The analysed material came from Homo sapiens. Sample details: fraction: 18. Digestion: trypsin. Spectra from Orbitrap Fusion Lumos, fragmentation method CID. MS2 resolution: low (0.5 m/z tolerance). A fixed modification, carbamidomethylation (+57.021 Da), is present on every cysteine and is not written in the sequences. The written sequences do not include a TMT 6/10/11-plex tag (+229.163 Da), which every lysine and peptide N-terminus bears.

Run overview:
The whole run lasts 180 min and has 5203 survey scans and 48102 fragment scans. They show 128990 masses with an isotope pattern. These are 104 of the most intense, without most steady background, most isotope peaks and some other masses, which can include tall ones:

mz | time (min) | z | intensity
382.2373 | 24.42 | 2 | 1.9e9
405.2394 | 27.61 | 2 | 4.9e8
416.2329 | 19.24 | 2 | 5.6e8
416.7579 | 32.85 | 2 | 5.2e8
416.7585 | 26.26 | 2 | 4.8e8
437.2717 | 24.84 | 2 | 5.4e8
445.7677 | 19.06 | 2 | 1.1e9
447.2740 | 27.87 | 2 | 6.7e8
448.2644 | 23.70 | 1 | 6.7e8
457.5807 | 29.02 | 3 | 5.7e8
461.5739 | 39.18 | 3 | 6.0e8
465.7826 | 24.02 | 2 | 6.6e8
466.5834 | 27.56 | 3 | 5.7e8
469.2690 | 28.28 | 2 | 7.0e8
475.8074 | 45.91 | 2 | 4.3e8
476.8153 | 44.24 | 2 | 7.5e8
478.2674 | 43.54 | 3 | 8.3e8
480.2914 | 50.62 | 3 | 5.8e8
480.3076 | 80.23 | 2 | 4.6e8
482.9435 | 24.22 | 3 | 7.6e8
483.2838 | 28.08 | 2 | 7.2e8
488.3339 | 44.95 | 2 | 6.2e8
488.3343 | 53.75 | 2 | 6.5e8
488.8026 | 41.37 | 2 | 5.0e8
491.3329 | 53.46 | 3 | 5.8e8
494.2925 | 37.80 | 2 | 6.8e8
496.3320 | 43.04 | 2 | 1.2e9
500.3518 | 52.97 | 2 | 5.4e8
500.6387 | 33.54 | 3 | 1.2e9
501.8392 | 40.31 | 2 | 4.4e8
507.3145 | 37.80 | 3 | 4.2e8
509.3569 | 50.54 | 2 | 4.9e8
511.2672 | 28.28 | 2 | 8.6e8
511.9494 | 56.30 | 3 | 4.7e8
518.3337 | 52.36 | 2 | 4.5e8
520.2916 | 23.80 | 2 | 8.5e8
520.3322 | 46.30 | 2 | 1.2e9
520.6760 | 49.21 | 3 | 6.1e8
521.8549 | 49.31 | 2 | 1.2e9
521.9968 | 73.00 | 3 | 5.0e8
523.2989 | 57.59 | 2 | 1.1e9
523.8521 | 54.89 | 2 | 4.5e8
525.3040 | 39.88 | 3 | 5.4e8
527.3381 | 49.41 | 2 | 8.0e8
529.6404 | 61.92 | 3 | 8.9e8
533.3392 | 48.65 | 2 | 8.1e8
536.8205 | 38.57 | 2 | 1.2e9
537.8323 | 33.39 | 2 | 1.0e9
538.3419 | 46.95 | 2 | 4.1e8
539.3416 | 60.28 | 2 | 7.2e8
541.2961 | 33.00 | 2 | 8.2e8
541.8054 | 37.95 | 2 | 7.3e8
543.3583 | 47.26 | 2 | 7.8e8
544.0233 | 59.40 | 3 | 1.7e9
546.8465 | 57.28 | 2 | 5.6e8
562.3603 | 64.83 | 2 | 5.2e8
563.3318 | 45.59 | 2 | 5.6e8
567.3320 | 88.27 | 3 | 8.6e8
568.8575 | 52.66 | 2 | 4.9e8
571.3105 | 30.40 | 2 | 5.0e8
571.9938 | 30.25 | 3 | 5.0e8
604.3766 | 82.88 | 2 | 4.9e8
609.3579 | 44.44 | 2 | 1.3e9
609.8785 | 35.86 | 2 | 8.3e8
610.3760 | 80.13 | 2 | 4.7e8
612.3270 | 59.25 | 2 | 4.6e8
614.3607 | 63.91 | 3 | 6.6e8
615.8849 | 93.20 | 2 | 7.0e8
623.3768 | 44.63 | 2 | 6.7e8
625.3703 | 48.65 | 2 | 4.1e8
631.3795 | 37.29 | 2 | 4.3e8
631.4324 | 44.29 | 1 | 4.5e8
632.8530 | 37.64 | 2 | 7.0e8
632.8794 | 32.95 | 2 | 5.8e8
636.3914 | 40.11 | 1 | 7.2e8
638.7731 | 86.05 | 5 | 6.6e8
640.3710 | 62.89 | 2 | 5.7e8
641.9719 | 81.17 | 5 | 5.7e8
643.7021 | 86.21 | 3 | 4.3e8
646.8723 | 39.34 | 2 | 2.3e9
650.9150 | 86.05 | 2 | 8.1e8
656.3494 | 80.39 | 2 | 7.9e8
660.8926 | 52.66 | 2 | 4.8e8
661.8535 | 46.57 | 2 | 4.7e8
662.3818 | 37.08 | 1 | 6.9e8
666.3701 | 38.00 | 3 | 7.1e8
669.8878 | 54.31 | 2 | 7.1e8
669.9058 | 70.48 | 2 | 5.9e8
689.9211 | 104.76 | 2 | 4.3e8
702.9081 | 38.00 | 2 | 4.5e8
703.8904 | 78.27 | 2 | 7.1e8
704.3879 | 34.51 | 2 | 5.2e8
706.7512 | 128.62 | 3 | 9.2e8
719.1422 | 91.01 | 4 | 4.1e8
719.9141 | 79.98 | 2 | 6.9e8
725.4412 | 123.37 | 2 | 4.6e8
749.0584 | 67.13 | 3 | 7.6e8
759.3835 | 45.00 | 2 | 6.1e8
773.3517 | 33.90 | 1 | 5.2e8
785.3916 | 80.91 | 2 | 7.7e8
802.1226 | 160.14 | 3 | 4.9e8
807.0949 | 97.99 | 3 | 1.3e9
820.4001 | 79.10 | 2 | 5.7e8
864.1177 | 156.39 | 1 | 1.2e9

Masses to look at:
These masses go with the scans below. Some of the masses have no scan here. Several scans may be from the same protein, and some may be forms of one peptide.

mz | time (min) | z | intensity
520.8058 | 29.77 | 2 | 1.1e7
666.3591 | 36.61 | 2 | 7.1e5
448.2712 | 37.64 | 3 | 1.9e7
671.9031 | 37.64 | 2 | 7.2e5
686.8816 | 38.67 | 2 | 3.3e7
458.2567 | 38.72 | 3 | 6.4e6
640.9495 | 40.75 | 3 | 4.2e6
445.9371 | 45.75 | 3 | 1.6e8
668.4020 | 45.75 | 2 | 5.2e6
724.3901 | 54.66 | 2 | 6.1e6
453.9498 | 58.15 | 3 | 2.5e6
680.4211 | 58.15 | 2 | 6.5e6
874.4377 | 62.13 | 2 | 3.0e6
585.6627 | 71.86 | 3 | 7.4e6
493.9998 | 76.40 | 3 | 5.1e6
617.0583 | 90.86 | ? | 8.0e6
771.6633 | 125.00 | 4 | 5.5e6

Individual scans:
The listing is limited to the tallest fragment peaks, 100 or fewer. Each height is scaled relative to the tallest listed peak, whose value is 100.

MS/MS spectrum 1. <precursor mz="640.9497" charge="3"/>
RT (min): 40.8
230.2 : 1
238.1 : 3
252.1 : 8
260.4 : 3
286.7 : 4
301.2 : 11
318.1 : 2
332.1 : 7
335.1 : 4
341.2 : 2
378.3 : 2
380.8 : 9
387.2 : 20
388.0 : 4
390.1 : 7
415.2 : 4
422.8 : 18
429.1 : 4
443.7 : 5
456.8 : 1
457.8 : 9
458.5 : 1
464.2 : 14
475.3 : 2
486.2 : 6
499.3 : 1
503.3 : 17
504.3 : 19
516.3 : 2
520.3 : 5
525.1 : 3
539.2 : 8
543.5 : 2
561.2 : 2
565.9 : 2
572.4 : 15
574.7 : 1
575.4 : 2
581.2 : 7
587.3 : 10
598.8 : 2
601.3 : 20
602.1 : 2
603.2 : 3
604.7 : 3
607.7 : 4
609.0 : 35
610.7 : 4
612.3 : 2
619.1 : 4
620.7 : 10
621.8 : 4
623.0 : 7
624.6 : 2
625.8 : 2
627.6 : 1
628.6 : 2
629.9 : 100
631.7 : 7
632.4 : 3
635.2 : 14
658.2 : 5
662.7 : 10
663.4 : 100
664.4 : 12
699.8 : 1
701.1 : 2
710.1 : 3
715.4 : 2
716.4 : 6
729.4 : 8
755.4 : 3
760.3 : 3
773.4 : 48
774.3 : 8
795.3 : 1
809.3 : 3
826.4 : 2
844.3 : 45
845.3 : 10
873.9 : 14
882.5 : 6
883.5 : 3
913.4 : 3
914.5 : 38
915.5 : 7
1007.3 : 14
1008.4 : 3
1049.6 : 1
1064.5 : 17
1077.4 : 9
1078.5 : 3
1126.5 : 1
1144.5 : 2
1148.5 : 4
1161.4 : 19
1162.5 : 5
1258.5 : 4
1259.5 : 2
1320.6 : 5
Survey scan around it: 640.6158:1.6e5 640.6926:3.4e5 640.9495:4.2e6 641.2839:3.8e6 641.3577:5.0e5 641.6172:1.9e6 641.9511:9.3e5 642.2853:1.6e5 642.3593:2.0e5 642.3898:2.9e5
Peak labels: 301.2 y4++; 380.8 b4++; 387.2 y6++; 390.1 b1+; 422.8 y7++; 457.8 b6++; 464.2 y3+; 503.3 b2+; 504.3 y8++; 572.4 y10-H2O++; 581.2 y10++; 601.3 y4+; 602.1 y4+ M+1; 620.7 y11-H2O++; 629.9 y11++; 635.2 prec-H2O+++; 663.4 b3+; 664.4 b3+ M+1; 716.4 y5+; 729.4 b11++; 755.4 y6-H2O+; 760.3 b4+; 773.4 y6+; 774.3 y6+ M+1; 809.3 b12++; 844.3 y7+; 845.3 y7+ M+1; 873.9 b13++; 914.5 b6+; 915.5 b6+ M+1; 1007.3 y8+; 1008.4 y8+ M+1; 1064.5 y9+; 1077.4 b7+; 1078.5 b7+ M+1; 1148.5 b8+; 1161.4 y10+; 1162.5 y10+ M+1; 1258.5 y11+; 1259.5 y11+ M+1; 1320.6 b10+
Potential peptides:
* CICPPGYAGDHCER (prob. 0.99)

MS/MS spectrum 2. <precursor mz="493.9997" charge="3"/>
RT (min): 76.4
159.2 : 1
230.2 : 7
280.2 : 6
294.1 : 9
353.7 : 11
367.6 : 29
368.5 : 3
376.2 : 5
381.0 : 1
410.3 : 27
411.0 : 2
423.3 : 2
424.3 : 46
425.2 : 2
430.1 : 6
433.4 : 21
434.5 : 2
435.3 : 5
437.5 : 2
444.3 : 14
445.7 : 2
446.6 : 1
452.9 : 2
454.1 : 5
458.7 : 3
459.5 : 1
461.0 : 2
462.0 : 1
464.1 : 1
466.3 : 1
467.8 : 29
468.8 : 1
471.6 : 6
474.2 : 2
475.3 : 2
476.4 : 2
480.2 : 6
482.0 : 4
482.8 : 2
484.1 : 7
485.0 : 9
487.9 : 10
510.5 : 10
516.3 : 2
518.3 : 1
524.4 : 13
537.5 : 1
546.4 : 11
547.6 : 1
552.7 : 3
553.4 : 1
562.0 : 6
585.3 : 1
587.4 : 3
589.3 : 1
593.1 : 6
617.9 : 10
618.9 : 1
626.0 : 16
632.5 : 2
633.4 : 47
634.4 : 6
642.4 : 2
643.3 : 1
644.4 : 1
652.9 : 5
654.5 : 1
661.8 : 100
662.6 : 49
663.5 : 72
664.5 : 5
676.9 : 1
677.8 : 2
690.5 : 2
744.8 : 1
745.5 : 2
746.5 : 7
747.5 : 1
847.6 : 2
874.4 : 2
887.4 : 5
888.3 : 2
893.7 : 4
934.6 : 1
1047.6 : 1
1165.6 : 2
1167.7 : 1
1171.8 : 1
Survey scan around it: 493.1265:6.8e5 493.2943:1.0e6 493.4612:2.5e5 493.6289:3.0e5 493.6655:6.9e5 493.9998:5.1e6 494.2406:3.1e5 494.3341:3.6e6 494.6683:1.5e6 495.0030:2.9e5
Peak labels: 294.1 b1++; 367.6 b2++; 376.2 y1+; 424.3 b3++; 433.4 y2+; 434.5 y2+ M+1; 467.8 b4++; 487.9 prec-H2O+++; 524.4 b5++; 546.4 y3+; 587.4 b1+; 633.4 y4+; 634.4 y4+ M+1; 746.5 y5+; 747.5 y5+ M+1; 893.7 y6+
Potential peptides:
* KFISLGK (prob. 0.99)

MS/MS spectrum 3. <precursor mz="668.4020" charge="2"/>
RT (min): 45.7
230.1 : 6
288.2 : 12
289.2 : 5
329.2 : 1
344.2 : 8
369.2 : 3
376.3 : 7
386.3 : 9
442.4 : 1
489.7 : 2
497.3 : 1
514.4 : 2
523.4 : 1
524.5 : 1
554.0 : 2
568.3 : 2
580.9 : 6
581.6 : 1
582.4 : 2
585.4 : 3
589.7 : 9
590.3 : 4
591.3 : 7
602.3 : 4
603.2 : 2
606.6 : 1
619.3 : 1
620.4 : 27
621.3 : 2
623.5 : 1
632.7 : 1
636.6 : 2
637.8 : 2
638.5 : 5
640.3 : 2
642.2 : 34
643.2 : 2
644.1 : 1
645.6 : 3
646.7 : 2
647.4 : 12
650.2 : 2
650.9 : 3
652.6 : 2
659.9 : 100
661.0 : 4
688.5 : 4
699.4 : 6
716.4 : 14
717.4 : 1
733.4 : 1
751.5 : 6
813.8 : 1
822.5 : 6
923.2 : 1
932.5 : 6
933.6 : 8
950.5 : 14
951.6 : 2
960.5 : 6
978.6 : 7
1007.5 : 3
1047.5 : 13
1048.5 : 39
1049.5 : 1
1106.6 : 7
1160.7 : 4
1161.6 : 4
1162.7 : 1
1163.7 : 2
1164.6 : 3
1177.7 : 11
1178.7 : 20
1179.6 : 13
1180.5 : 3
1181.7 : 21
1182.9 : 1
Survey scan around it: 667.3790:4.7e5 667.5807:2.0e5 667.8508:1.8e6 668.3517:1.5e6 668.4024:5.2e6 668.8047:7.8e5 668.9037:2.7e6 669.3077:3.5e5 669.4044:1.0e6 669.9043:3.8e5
Peak labels: 376.3 y1+; 386.3 b1+; 523.4 y2+; 568.3 b3-NH3+; 585.4 b3+; 620.4 y3+; 621.3 y3+ M+1; 659.9 prec-H2O++; 688.5 a4+; 699.4 b4-NH3+; 716.4 b4+; 717.4 b4+ M+1; 751.5 y4+; 822.5 y5+; 933.6 y6-NH3+; 950.5 y6+; 951.6 y6+ M+1; 960.5 b6+
Potential peptides:
* RQAMPFK (prob. 0.99)

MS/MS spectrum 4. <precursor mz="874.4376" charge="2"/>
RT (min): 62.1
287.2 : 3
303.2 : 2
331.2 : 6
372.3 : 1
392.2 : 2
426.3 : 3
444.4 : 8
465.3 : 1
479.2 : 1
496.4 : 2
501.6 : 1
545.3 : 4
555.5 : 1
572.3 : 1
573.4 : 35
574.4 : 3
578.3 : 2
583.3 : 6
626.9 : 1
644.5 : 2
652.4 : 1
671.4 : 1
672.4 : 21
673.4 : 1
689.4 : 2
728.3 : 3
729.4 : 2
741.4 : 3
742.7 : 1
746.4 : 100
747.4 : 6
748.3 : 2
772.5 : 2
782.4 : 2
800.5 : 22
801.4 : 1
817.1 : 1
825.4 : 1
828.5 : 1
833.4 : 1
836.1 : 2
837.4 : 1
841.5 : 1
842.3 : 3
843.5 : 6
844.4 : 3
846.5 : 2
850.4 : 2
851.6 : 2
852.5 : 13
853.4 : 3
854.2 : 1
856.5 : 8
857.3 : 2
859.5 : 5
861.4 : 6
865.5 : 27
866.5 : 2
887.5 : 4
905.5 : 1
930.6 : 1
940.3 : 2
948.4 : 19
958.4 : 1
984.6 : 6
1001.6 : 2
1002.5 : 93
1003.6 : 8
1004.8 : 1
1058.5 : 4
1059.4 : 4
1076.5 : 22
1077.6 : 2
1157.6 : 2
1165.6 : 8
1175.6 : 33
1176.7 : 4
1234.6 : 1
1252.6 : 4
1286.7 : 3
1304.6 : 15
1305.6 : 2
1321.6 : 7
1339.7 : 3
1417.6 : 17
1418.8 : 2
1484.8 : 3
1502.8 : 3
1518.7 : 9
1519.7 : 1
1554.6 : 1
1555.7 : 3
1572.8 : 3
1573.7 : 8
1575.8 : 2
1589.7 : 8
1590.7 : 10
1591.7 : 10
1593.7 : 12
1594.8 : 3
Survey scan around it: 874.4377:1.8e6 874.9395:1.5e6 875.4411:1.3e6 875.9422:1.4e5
Peak labels: 331.2 b1+; 426.3 b2-H2O+; 444.4 b2+; 545.3 a3+; 573.4 b3+; 574.4 b3+ M+1; 583.3 y5+; 644.5 a4+; 672.4 b4+; 673.4 b4+ M+1; 728.3 y6-H2O+; 746.4 y6+; 747.4 y6+ M+1; 800.5 b5+; 801.4 b5+ M+1; 843.5 y7-H2O+; 859.5 a6+; 861.4 y7+; 865.5 prec-H2O++; 887.5 b6+; 948.4 y8+; 984.6 b7-H2O+; 1002.5 b7+; 1003.6 b7+ M+1; 1058.5 y9-H2O+; 1059.4 y9-NH3+; 1076.5 y9+; 1077.6 y9+ M+1; 1165.6 b8+; 1175.6 y10+; 1176.7 y10+ M+1; 1252.6 b9+; 1286.7 y11-H2O+; 1304.6 y11+; 1305.6 y11+ M+1; 1321.6 b10-H2O+; 1339.7 b10+; 1417.6 y12+; 1418.8 y12+ M+1; 1484.8 b11-H2O+; 1502.8 b11+; 1555.7 b12-H2O+; 1573.7 b12+
Potential peptides:
* TLEVQSDYSSYAR (prob. 0.99)

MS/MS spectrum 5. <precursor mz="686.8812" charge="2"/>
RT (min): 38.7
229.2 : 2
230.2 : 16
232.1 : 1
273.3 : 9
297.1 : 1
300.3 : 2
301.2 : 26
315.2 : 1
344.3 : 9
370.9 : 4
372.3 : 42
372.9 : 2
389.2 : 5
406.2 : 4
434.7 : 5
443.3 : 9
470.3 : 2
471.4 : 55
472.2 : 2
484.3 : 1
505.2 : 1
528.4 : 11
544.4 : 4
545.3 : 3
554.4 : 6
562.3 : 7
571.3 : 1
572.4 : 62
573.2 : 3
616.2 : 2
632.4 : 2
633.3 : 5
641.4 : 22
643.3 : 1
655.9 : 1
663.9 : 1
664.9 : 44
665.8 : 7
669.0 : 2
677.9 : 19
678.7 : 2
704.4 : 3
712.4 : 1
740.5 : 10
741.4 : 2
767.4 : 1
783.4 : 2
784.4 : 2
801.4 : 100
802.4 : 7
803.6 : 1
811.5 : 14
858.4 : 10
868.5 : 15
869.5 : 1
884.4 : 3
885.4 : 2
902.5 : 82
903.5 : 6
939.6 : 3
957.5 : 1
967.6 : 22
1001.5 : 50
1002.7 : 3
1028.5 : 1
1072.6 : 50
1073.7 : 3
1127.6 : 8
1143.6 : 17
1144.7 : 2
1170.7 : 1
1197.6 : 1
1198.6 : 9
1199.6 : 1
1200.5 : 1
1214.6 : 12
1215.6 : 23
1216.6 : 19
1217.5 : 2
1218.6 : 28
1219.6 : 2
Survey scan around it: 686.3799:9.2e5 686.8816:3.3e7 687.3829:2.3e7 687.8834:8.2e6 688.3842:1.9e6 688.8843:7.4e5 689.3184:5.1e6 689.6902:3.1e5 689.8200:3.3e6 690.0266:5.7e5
Peak labels: 273.3 a1+; 301.2 b1+; 344.3 a2+; 372.3 b2+; 389.2 y3-NH3+; 406.2 y3+; 443.3 a3+; 471.4 b3+; 472.2 b3+ M+1; 544.4 a4+; 554.4 b4-H2O+; 562.3 y5+; 572.4 b4+; 573.2 b4+ M+1; 616.2 y6-NH3+; 633.3 y6+; 641.4 a5+; 677.9 prec-H2O++; 704.4 y7+; 740.5 b6+; 741.4 b6+ M+1; 784.4 y8-NH3+; 801.4 y8+; 802.4 y8+ M+1; 811.5 b7+; 868.5 b8+; 869.5 b8+ M+1; 884.4 y9-H2O+; 902.5 y9+; 903.5 y9+ M+1; 939.6 a9+; 967.6 b9+; 1001.5 y10+; 1002.7 y10+ M+1; 1072.6 y11+; 1073.7 y11+ M+1; 1127.6 b10+; 1198.6 b11+; 1199.6 b11+ M+1
Potential peptides:
* AAVTPAAGVCAR (prob. 0.99)

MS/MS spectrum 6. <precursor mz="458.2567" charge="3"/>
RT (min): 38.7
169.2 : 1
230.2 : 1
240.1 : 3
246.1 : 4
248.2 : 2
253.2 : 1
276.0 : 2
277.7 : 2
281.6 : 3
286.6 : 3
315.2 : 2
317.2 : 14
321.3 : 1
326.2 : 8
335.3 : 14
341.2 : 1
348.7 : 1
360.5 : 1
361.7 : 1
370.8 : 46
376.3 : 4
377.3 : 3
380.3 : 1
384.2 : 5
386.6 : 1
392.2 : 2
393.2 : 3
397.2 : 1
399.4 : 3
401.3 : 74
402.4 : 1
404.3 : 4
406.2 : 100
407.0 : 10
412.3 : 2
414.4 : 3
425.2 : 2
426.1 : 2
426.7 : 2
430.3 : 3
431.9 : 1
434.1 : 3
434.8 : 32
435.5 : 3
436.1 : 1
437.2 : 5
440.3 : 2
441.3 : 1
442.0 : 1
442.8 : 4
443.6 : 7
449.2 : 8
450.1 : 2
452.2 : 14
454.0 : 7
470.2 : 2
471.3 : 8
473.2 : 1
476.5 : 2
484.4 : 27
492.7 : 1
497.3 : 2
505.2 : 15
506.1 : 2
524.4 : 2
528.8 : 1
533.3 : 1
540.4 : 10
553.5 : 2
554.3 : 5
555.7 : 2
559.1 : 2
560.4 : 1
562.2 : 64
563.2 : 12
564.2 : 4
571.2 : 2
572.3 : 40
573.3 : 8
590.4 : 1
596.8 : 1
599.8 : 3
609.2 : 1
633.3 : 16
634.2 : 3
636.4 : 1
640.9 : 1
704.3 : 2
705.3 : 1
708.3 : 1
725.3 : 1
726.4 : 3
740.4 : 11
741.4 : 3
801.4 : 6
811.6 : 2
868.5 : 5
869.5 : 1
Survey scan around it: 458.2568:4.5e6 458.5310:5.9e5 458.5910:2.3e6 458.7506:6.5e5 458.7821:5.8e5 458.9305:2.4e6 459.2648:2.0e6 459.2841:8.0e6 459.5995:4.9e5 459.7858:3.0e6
The same neutral mass as scan 5, in a different charge state and at about the same time. Recurring here: scan 5's b6+, b7+, b8+, y3+, y5+, y6+, y7+ and y8+.
Peak labels: 246.1 y2+; 281.6 y5++; 317.2 y6++; 335.3 b5++; 370.8 b6++; 401.3 y8++; 406.2 y3+; 407.0 y3+ M+1; 434.8 b8++; 471.3 b3+; 484.4 b9++; 505.2 y4+; 506.1 y4+ M+1; 554.3 b4-H2O+; 562.2 y5+; 563.2 y5+ M+1; 572.3 b4+; 573.3 b4+ M+1; 599.8 b11++; 633.3 y6+; 634.2 y6+ M+1; 704.3 y7+; 705.3 y7+ M+1; 740.4 b6+; 741.4 b6+ M+1; 801.4 y8+; 811.6 b7+; 868.5 b8+; 869.5 b8+ M+1
Potential peptides:
* AAVTPAAGVCAR (prob. 0.99)

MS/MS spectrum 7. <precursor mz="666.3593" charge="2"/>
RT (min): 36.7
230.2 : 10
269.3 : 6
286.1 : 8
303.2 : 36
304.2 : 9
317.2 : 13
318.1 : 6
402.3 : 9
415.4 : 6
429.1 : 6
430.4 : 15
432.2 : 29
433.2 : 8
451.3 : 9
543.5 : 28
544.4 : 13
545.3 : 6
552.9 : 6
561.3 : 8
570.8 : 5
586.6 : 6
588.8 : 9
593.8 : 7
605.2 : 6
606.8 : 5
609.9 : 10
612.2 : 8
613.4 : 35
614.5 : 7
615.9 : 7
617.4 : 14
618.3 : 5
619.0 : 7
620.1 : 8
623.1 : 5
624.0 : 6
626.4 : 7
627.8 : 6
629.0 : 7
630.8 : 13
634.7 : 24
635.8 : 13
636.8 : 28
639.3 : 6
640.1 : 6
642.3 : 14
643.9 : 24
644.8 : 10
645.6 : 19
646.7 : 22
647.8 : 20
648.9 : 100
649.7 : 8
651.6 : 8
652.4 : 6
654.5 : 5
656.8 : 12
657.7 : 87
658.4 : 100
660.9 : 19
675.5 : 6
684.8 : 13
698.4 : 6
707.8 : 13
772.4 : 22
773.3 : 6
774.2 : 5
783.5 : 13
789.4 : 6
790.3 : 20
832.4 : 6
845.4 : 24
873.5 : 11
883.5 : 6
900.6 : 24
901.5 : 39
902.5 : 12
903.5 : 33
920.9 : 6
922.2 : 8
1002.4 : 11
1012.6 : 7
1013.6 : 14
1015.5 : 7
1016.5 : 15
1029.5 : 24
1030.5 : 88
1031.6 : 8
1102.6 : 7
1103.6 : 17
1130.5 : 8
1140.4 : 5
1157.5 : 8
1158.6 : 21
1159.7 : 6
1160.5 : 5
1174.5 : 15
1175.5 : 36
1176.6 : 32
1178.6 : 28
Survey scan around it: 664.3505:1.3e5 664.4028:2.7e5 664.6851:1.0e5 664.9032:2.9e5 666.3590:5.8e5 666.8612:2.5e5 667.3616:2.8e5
Peak labels: 286.1 y2-NH3+; 303.2 y2+; 317.2 b1+; 402.3 a2+; 430.4 b2+; 432.2 y3+; 433.2 y3+ M+1; 543.5 b3+; 544.4 b3+ M+1; 561.3 y4+; 639.3 b4-H2O+; 657.7 prec-H2O++; 675.5 y5+; 772.4 y6-NH3+; 773.3 y6-NH3+ M+1; 789.4 y6+; 883.5 b6-NH3+; 900.6 b6+; 1012.6 b7-NH3+; 1015.5 y8+; 1029.5 b7+; 1157.5 b8+
Potential peptides:
* SILNNEEQR (prob. 0.99)

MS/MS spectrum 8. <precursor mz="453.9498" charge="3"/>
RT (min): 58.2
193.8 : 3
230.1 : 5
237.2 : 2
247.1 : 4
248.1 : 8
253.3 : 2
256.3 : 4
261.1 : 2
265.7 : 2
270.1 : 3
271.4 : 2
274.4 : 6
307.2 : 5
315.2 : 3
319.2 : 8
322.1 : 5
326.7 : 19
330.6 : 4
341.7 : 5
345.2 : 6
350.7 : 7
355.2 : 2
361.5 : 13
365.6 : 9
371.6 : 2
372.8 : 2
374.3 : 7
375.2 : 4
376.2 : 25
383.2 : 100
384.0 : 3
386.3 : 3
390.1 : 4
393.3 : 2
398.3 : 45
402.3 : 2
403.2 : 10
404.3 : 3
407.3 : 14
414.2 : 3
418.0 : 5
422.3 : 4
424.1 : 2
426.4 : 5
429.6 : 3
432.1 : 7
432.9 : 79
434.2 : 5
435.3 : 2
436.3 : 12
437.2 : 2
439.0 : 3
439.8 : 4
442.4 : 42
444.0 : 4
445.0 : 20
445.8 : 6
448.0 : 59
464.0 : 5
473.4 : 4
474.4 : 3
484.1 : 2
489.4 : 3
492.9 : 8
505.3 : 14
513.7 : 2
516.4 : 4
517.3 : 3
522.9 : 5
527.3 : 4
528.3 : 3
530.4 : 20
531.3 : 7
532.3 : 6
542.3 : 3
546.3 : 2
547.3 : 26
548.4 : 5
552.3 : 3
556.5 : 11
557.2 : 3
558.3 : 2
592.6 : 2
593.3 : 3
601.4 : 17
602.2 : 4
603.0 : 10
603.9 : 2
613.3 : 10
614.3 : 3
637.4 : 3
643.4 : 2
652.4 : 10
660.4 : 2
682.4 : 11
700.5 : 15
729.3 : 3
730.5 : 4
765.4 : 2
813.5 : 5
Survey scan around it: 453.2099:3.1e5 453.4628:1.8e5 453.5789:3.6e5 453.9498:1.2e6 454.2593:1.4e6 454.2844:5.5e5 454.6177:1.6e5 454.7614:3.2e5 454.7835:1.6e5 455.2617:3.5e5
Peak labels: 376.2 y1+; 398.3 b6-H2O++; 407.3 b6++; 448.0 prec-H2O+++; 530.4 y8++; 542.3 b3+; 547.3 y3+; 548.4 y3+ M+1; 613.3 b4+; 614.3 b4+ M+1; 660.4 y4+; 813.5 b6+
Potential peptides:
* AQLASLNGK (prob. 0.99)

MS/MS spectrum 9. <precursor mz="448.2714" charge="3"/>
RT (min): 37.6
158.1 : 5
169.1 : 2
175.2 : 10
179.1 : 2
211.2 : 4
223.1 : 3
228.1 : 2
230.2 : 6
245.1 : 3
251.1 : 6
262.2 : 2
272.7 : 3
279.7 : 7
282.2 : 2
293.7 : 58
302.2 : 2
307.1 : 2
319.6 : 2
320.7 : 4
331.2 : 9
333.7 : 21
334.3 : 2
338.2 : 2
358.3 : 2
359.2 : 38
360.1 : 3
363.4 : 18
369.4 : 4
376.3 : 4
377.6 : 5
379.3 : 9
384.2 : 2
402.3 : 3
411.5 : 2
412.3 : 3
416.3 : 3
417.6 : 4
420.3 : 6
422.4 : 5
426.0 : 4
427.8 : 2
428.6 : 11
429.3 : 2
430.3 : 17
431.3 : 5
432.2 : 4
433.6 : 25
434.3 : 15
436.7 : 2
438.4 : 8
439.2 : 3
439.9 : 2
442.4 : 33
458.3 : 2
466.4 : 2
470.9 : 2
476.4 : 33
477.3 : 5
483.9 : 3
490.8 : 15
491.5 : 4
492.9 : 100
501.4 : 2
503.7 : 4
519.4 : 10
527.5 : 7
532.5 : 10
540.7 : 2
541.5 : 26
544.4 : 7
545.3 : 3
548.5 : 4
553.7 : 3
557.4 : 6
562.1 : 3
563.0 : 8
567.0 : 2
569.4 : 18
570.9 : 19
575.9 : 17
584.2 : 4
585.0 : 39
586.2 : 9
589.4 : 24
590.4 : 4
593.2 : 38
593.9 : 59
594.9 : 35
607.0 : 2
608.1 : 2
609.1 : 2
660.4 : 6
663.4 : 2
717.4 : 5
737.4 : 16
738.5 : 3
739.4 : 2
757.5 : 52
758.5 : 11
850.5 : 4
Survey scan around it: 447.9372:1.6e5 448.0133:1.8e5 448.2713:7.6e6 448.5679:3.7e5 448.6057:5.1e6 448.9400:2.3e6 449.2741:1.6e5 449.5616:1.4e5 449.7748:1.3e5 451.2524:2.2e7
Peak labels: 158.1 y1-NH3+; 175.2 y1+; 245.1 y2-NH3+; 262.2 y2+; 293.7 b3++; 359.2 b1+; 360.1 b1+ M+1; 363.4 y3+; 379.3 y7++; 402.3 a2+; 412.3 b2-H2O+; 430.3 b2+; 431.3 b2+ M+1; 434.3 b6++; 442.4 prec-H2O+++; 476.4 y4+; 477.3 y4+ M+1; 490.8 b7++; 492.9 y9++; 532.5 b8-H2O++; 541.5 b8++; 569.4 b3-NH3+; 575.9 b9-H2O++; 585.0 b9++; 589.4 y5+; 590.4 y5+ M+1; 660.4 y6+; 737.4 b5-NH3+; 738.5 b5-NH3+ M+1; 757.5 y7+; 758.5 y7+ M+1
Potential peptides:
* EARPALLTSR (prob. 0.99)

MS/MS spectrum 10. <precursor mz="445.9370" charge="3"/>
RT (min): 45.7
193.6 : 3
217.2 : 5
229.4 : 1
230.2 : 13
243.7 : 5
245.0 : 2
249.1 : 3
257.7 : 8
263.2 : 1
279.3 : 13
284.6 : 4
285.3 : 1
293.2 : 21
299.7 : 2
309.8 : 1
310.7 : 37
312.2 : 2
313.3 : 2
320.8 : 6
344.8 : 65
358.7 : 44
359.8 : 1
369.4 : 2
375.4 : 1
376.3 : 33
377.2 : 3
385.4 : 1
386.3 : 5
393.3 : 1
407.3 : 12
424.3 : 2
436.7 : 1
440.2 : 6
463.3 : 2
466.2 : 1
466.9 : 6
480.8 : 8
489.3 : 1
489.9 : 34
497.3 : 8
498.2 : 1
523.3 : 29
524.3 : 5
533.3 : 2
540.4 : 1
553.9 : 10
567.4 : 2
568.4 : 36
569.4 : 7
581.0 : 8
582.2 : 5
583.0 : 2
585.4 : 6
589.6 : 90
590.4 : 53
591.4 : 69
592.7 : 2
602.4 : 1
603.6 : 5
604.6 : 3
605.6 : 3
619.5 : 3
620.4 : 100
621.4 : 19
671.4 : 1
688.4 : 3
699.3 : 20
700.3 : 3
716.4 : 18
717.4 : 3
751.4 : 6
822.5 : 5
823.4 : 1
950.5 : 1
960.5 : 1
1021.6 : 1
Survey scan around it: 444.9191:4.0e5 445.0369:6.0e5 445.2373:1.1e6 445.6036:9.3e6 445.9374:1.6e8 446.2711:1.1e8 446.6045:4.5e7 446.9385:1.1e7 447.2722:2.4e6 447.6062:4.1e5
Same neutral mass as scan 3, in a different charge state and at about the same time. Recurring here: that scan's b1+, b3+, b4+, y1+, y2+, y3+, y4+ and y5+.
Peak labels: 193.6 b1++; 257.7 b2++; 293.2 b3++; 310.7 y3++; 358.7 b4++; 376.3 y1+; 377.2 y1+ M+1; 386.3 b1+; 407.3 b5++; 480.8 b6++; 497.3 b2-NH3+; 498.2 b2-NH3+ M+1; 523.3 y2+; 524.3 y2+ M+1; 568.4 b3-NH3+; 569.4 b3-NH3+ M+1; 585.4 b3+; 620.4 y3+; 621.4 y3+ M+1; 699.3 b4-NH3+; 700.3 b4-NH3+ M+1; 716.4 b4+; 717.4 b4+ M+1; 751.4 y4+; 822.5 y5+; 823.4 y5+ M+1
Potential peptides:
* RQAMPFK (prob. 0.99)

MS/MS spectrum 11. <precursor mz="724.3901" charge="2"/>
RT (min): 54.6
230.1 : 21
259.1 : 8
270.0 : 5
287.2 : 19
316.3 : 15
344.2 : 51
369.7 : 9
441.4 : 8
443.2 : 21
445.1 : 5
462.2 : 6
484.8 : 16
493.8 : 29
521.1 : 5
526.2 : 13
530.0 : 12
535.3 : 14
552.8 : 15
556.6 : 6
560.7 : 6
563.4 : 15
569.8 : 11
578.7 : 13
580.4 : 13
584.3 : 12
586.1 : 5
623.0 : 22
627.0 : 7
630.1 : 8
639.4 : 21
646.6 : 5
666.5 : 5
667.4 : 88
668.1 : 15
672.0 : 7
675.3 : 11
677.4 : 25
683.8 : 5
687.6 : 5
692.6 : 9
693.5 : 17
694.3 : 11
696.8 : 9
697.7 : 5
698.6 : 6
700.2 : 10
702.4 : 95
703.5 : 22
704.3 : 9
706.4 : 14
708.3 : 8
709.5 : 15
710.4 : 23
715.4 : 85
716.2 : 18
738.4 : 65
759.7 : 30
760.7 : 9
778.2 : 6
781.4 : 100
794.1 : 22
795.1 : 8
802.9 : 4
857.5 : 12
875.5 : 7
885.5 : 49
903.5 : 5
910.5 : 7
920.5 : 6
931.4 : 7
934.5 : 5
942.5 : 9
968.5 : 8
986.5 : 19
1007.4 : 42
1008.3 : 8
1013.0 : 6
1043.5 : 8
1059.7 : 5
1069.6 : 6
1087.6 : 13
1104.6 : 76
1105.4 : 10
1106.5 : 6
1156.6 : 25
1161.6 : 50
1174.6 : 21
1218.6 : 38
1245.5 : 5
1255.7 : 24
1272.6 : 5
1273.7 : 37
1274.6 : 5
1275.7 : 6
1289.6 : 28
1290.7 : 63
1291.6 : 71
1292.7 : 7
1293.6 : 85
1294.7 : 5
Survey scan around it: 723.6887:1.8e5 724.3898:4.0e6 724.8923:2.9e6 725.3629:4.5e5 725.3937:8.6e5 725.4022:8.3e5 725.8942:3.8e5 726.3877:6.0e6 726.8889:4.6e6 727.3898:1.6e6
Peak labels: 287.2 b1+; 316.3 a2+; 344.2 b2+; 441.4 b3+; 462.2 y4+; 552.8 y10++; 563.4 y5+; 639.4 a5+; 667.4 b5+; 710.4 y6+; 715.4 prec-H2O++; 738.4 b6+; 781.4 y7+; 885.5 b7+; 910.5 y8+; 968.5 b8-H2O+; 986.5 b8+; 1007.4 y9+; 1008.3 y9+ M+1; 1059.7 a9+; 1069.6 b9-H2O+; 1087.6 b9+; 1104.6 y10+; 1105.4 y10+ M+1; 1156.6 b10-H2O+; 1161.6 y11+; 1174.6 b10+; 1255.7 b11-H2O+; 1273.7 b11+; 1274.6 b11+ M+1
Potential peptides:
* GGPPEAFTTSVR (prob. 0.99)

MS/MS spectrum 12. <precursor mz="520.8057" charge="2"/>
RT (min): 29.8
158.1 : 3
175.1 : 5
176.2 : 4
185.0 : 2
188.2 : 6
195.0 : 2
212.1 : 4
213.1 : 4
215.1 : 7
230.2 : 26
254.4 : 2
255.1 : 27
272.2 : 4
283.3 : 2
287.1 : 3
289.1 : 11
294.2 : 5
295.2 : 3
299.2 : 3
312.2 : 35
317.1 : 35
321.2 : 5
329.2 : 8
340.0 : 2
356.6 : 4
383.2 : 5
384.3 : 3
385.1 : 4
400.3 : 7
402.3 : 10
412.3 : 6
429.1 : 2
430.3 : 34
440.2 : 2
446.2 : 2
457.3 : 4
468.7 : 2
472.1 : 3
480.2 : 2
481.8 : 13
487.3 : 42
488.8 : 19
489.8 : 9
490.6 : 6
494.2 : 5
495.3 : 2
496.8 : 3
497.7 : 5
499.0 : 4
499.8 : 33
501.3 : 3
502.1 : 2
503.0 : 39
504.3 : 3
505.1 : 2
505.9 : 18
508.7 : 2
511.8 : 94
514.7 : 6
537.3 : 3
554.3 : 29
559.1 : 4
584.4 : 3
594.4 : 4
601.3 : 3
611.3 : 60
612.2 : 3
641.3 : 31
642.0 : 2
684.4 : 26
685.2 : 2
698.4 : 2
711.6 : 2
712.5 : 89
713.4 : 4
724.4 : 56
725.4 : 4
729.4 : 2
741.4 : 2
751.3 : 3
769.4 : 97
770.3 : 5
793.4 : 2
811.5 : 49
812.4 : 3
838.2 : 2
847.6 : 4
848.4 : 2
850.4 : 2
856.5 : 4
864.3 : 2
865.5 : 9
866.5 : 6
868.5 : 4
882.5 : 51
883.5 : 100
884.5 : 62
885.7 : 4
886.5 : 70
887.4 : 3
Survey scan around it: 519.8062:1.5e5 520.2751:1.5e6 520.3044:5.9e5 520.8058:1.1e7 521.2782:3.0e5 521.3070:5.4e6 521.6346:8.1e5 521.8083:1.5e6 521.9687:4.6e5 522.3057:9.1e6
Peak labels: 158.1 y1-NH3+; 175.1 y1+; 255.1 y2-NH3+; 272.2 y2+; 289.1 a1+; 317.1 b1+; 329.2 y3+; 383.2 y4-NH3+; 400.3 y4+; 402.3 a2+; 412.3 b2-H2O+; 430.3 b2+; 440.2 y5-NH3+; 487.3 b3+; 511.8 prec-H2O++; 537.3 y6-NH3+; 554.3 y6+; 584.4 b4+; 611.3 y7+; 612.2 y7+ M+1; 641.3 b5+; 684.4 a6+; 712.5 b6+; 713.4 b6+ M+1; 724.4 y8+; 725.4 y8+ M+1; 751.3 b7-H2O+; 769.4 b7+; 770.3 b7+ M+1
Potential peptides:
* SLGPGAGPR (prob. 0.99)

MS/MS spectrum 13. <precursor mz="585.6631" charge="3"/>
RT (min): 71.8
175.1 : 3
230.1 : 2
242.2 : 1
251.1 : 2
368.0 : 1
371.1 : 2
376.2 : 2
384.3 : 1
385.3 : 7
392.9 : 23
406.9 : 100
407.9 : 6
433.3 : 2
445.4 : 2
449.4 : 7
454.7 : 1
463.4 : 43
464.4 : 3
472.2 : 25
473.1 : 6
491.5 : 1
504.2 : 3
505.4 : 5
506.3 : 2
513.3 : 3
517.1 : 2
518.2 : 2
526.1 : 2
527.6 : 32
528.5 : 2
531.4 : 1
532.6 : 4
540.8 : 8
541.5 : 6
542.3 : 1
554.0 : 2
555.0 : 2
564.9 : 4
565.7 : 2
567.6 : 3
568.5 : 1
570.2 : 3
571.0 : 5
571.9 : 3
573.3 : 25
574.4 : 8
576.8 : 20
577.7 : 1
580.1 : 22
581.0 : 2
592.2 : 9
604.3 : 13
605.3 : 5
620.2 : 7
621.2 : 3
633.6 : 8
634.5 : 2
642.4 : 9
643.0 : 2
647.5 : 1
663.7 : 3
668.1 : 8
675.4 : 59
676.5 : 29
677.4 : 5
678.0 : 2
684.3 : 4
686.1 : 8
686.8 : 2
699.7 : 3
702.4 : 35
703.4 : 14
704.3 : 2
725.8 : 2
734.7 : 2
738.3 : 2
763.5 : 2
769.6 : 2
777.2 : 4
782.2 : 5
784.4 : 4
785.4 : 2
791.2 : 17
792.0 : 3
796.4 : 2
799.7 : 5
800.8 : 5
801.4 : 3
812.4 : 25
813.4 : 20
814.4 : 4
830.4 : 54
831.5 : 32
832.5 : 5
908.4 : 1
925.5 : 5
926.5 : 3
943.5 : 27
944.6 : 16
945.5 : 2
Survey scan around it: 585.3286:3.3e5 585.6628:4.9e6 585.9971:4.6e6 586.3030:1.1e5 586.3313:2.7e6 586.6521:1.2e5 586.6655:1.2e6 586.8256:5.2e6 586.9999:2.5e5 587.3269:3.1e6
Peak labels: 175.1 y1+; 385.3 y3+; 406.9 b5++; 463.4 b6++; 472.2 y4+ or y8++; 505.4 b2+; 506.3 b2+ M+1; 527.6 b7++; 540.8 y9++; 573.3 y5+; 574.4 y5+ M+1; 592.2 b8++; 604.3 b3+; 605.3 b3+ M+1; 633.6 b9-H2O++; 642.4 b9++; 675.4 b4+; 676.5 b4+ M+1; 686.1 b10++; 702.4 y6+; 703.4 y6+ M+1; 791.2 b12++; 812.4 b5+; 830.4 y7+; 831.5 y7+ M+1; 925.5 b6+; 943.5 y8+; 944.6 y8+ M+1
Potential peptides:
* QFVAHLQETSPLR (prob. 0.99)

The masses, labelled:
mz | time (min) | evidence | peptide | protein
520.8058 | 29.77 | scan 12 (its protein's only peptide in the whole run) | SLGPGAGPR | NTHL1 (rests on one peptide)
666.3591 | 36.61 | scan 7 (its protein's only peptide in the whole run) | SILNNEEQR | TRIM34 (rests on one peptide)
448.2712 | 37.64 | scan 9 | EARPALLTSR | TERT
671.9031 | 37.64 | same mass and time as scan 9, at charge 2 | EARPALLTSR | TERT
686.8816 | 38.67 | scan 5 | AAVTPAAGVCAR | TERT
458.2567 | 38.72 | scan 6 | AAVTPAAGVCAR | TERT
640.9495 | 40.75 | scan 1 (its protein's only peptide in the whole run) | CICPPGYAGDHCER | JAG1 (rests on one peptide)
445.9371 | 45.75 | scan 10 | RQAMPFK | RPL14
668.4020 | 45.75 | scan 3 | RQAMPFK | RPL14
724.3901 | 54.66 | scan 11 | GGPPEAFTTSVR | TERT
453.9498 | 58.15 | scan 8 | AQLASLNGK | DCK
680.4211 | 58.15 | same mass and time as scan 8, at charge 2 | AQLASLNGK | DCK
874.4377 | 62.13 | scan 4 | TLEVQSDYSSYAR | TERT
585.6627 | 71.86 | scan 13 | QFVAHLQETSPLR | TERT
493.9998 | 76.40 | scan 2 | KFISLGK | TERT
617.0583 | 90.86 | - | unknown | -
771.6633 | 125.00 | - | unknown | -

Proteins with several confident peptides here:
- Scans 2, 4, 5, 6, 9, 11 and 13: 6 peptides of Telomerase reverse transcriptase (TERT, O14746). These scans cover residues 109-120, 417-428, 493-499, 611-620, 775-787 and 939-951 of its 1132 residues.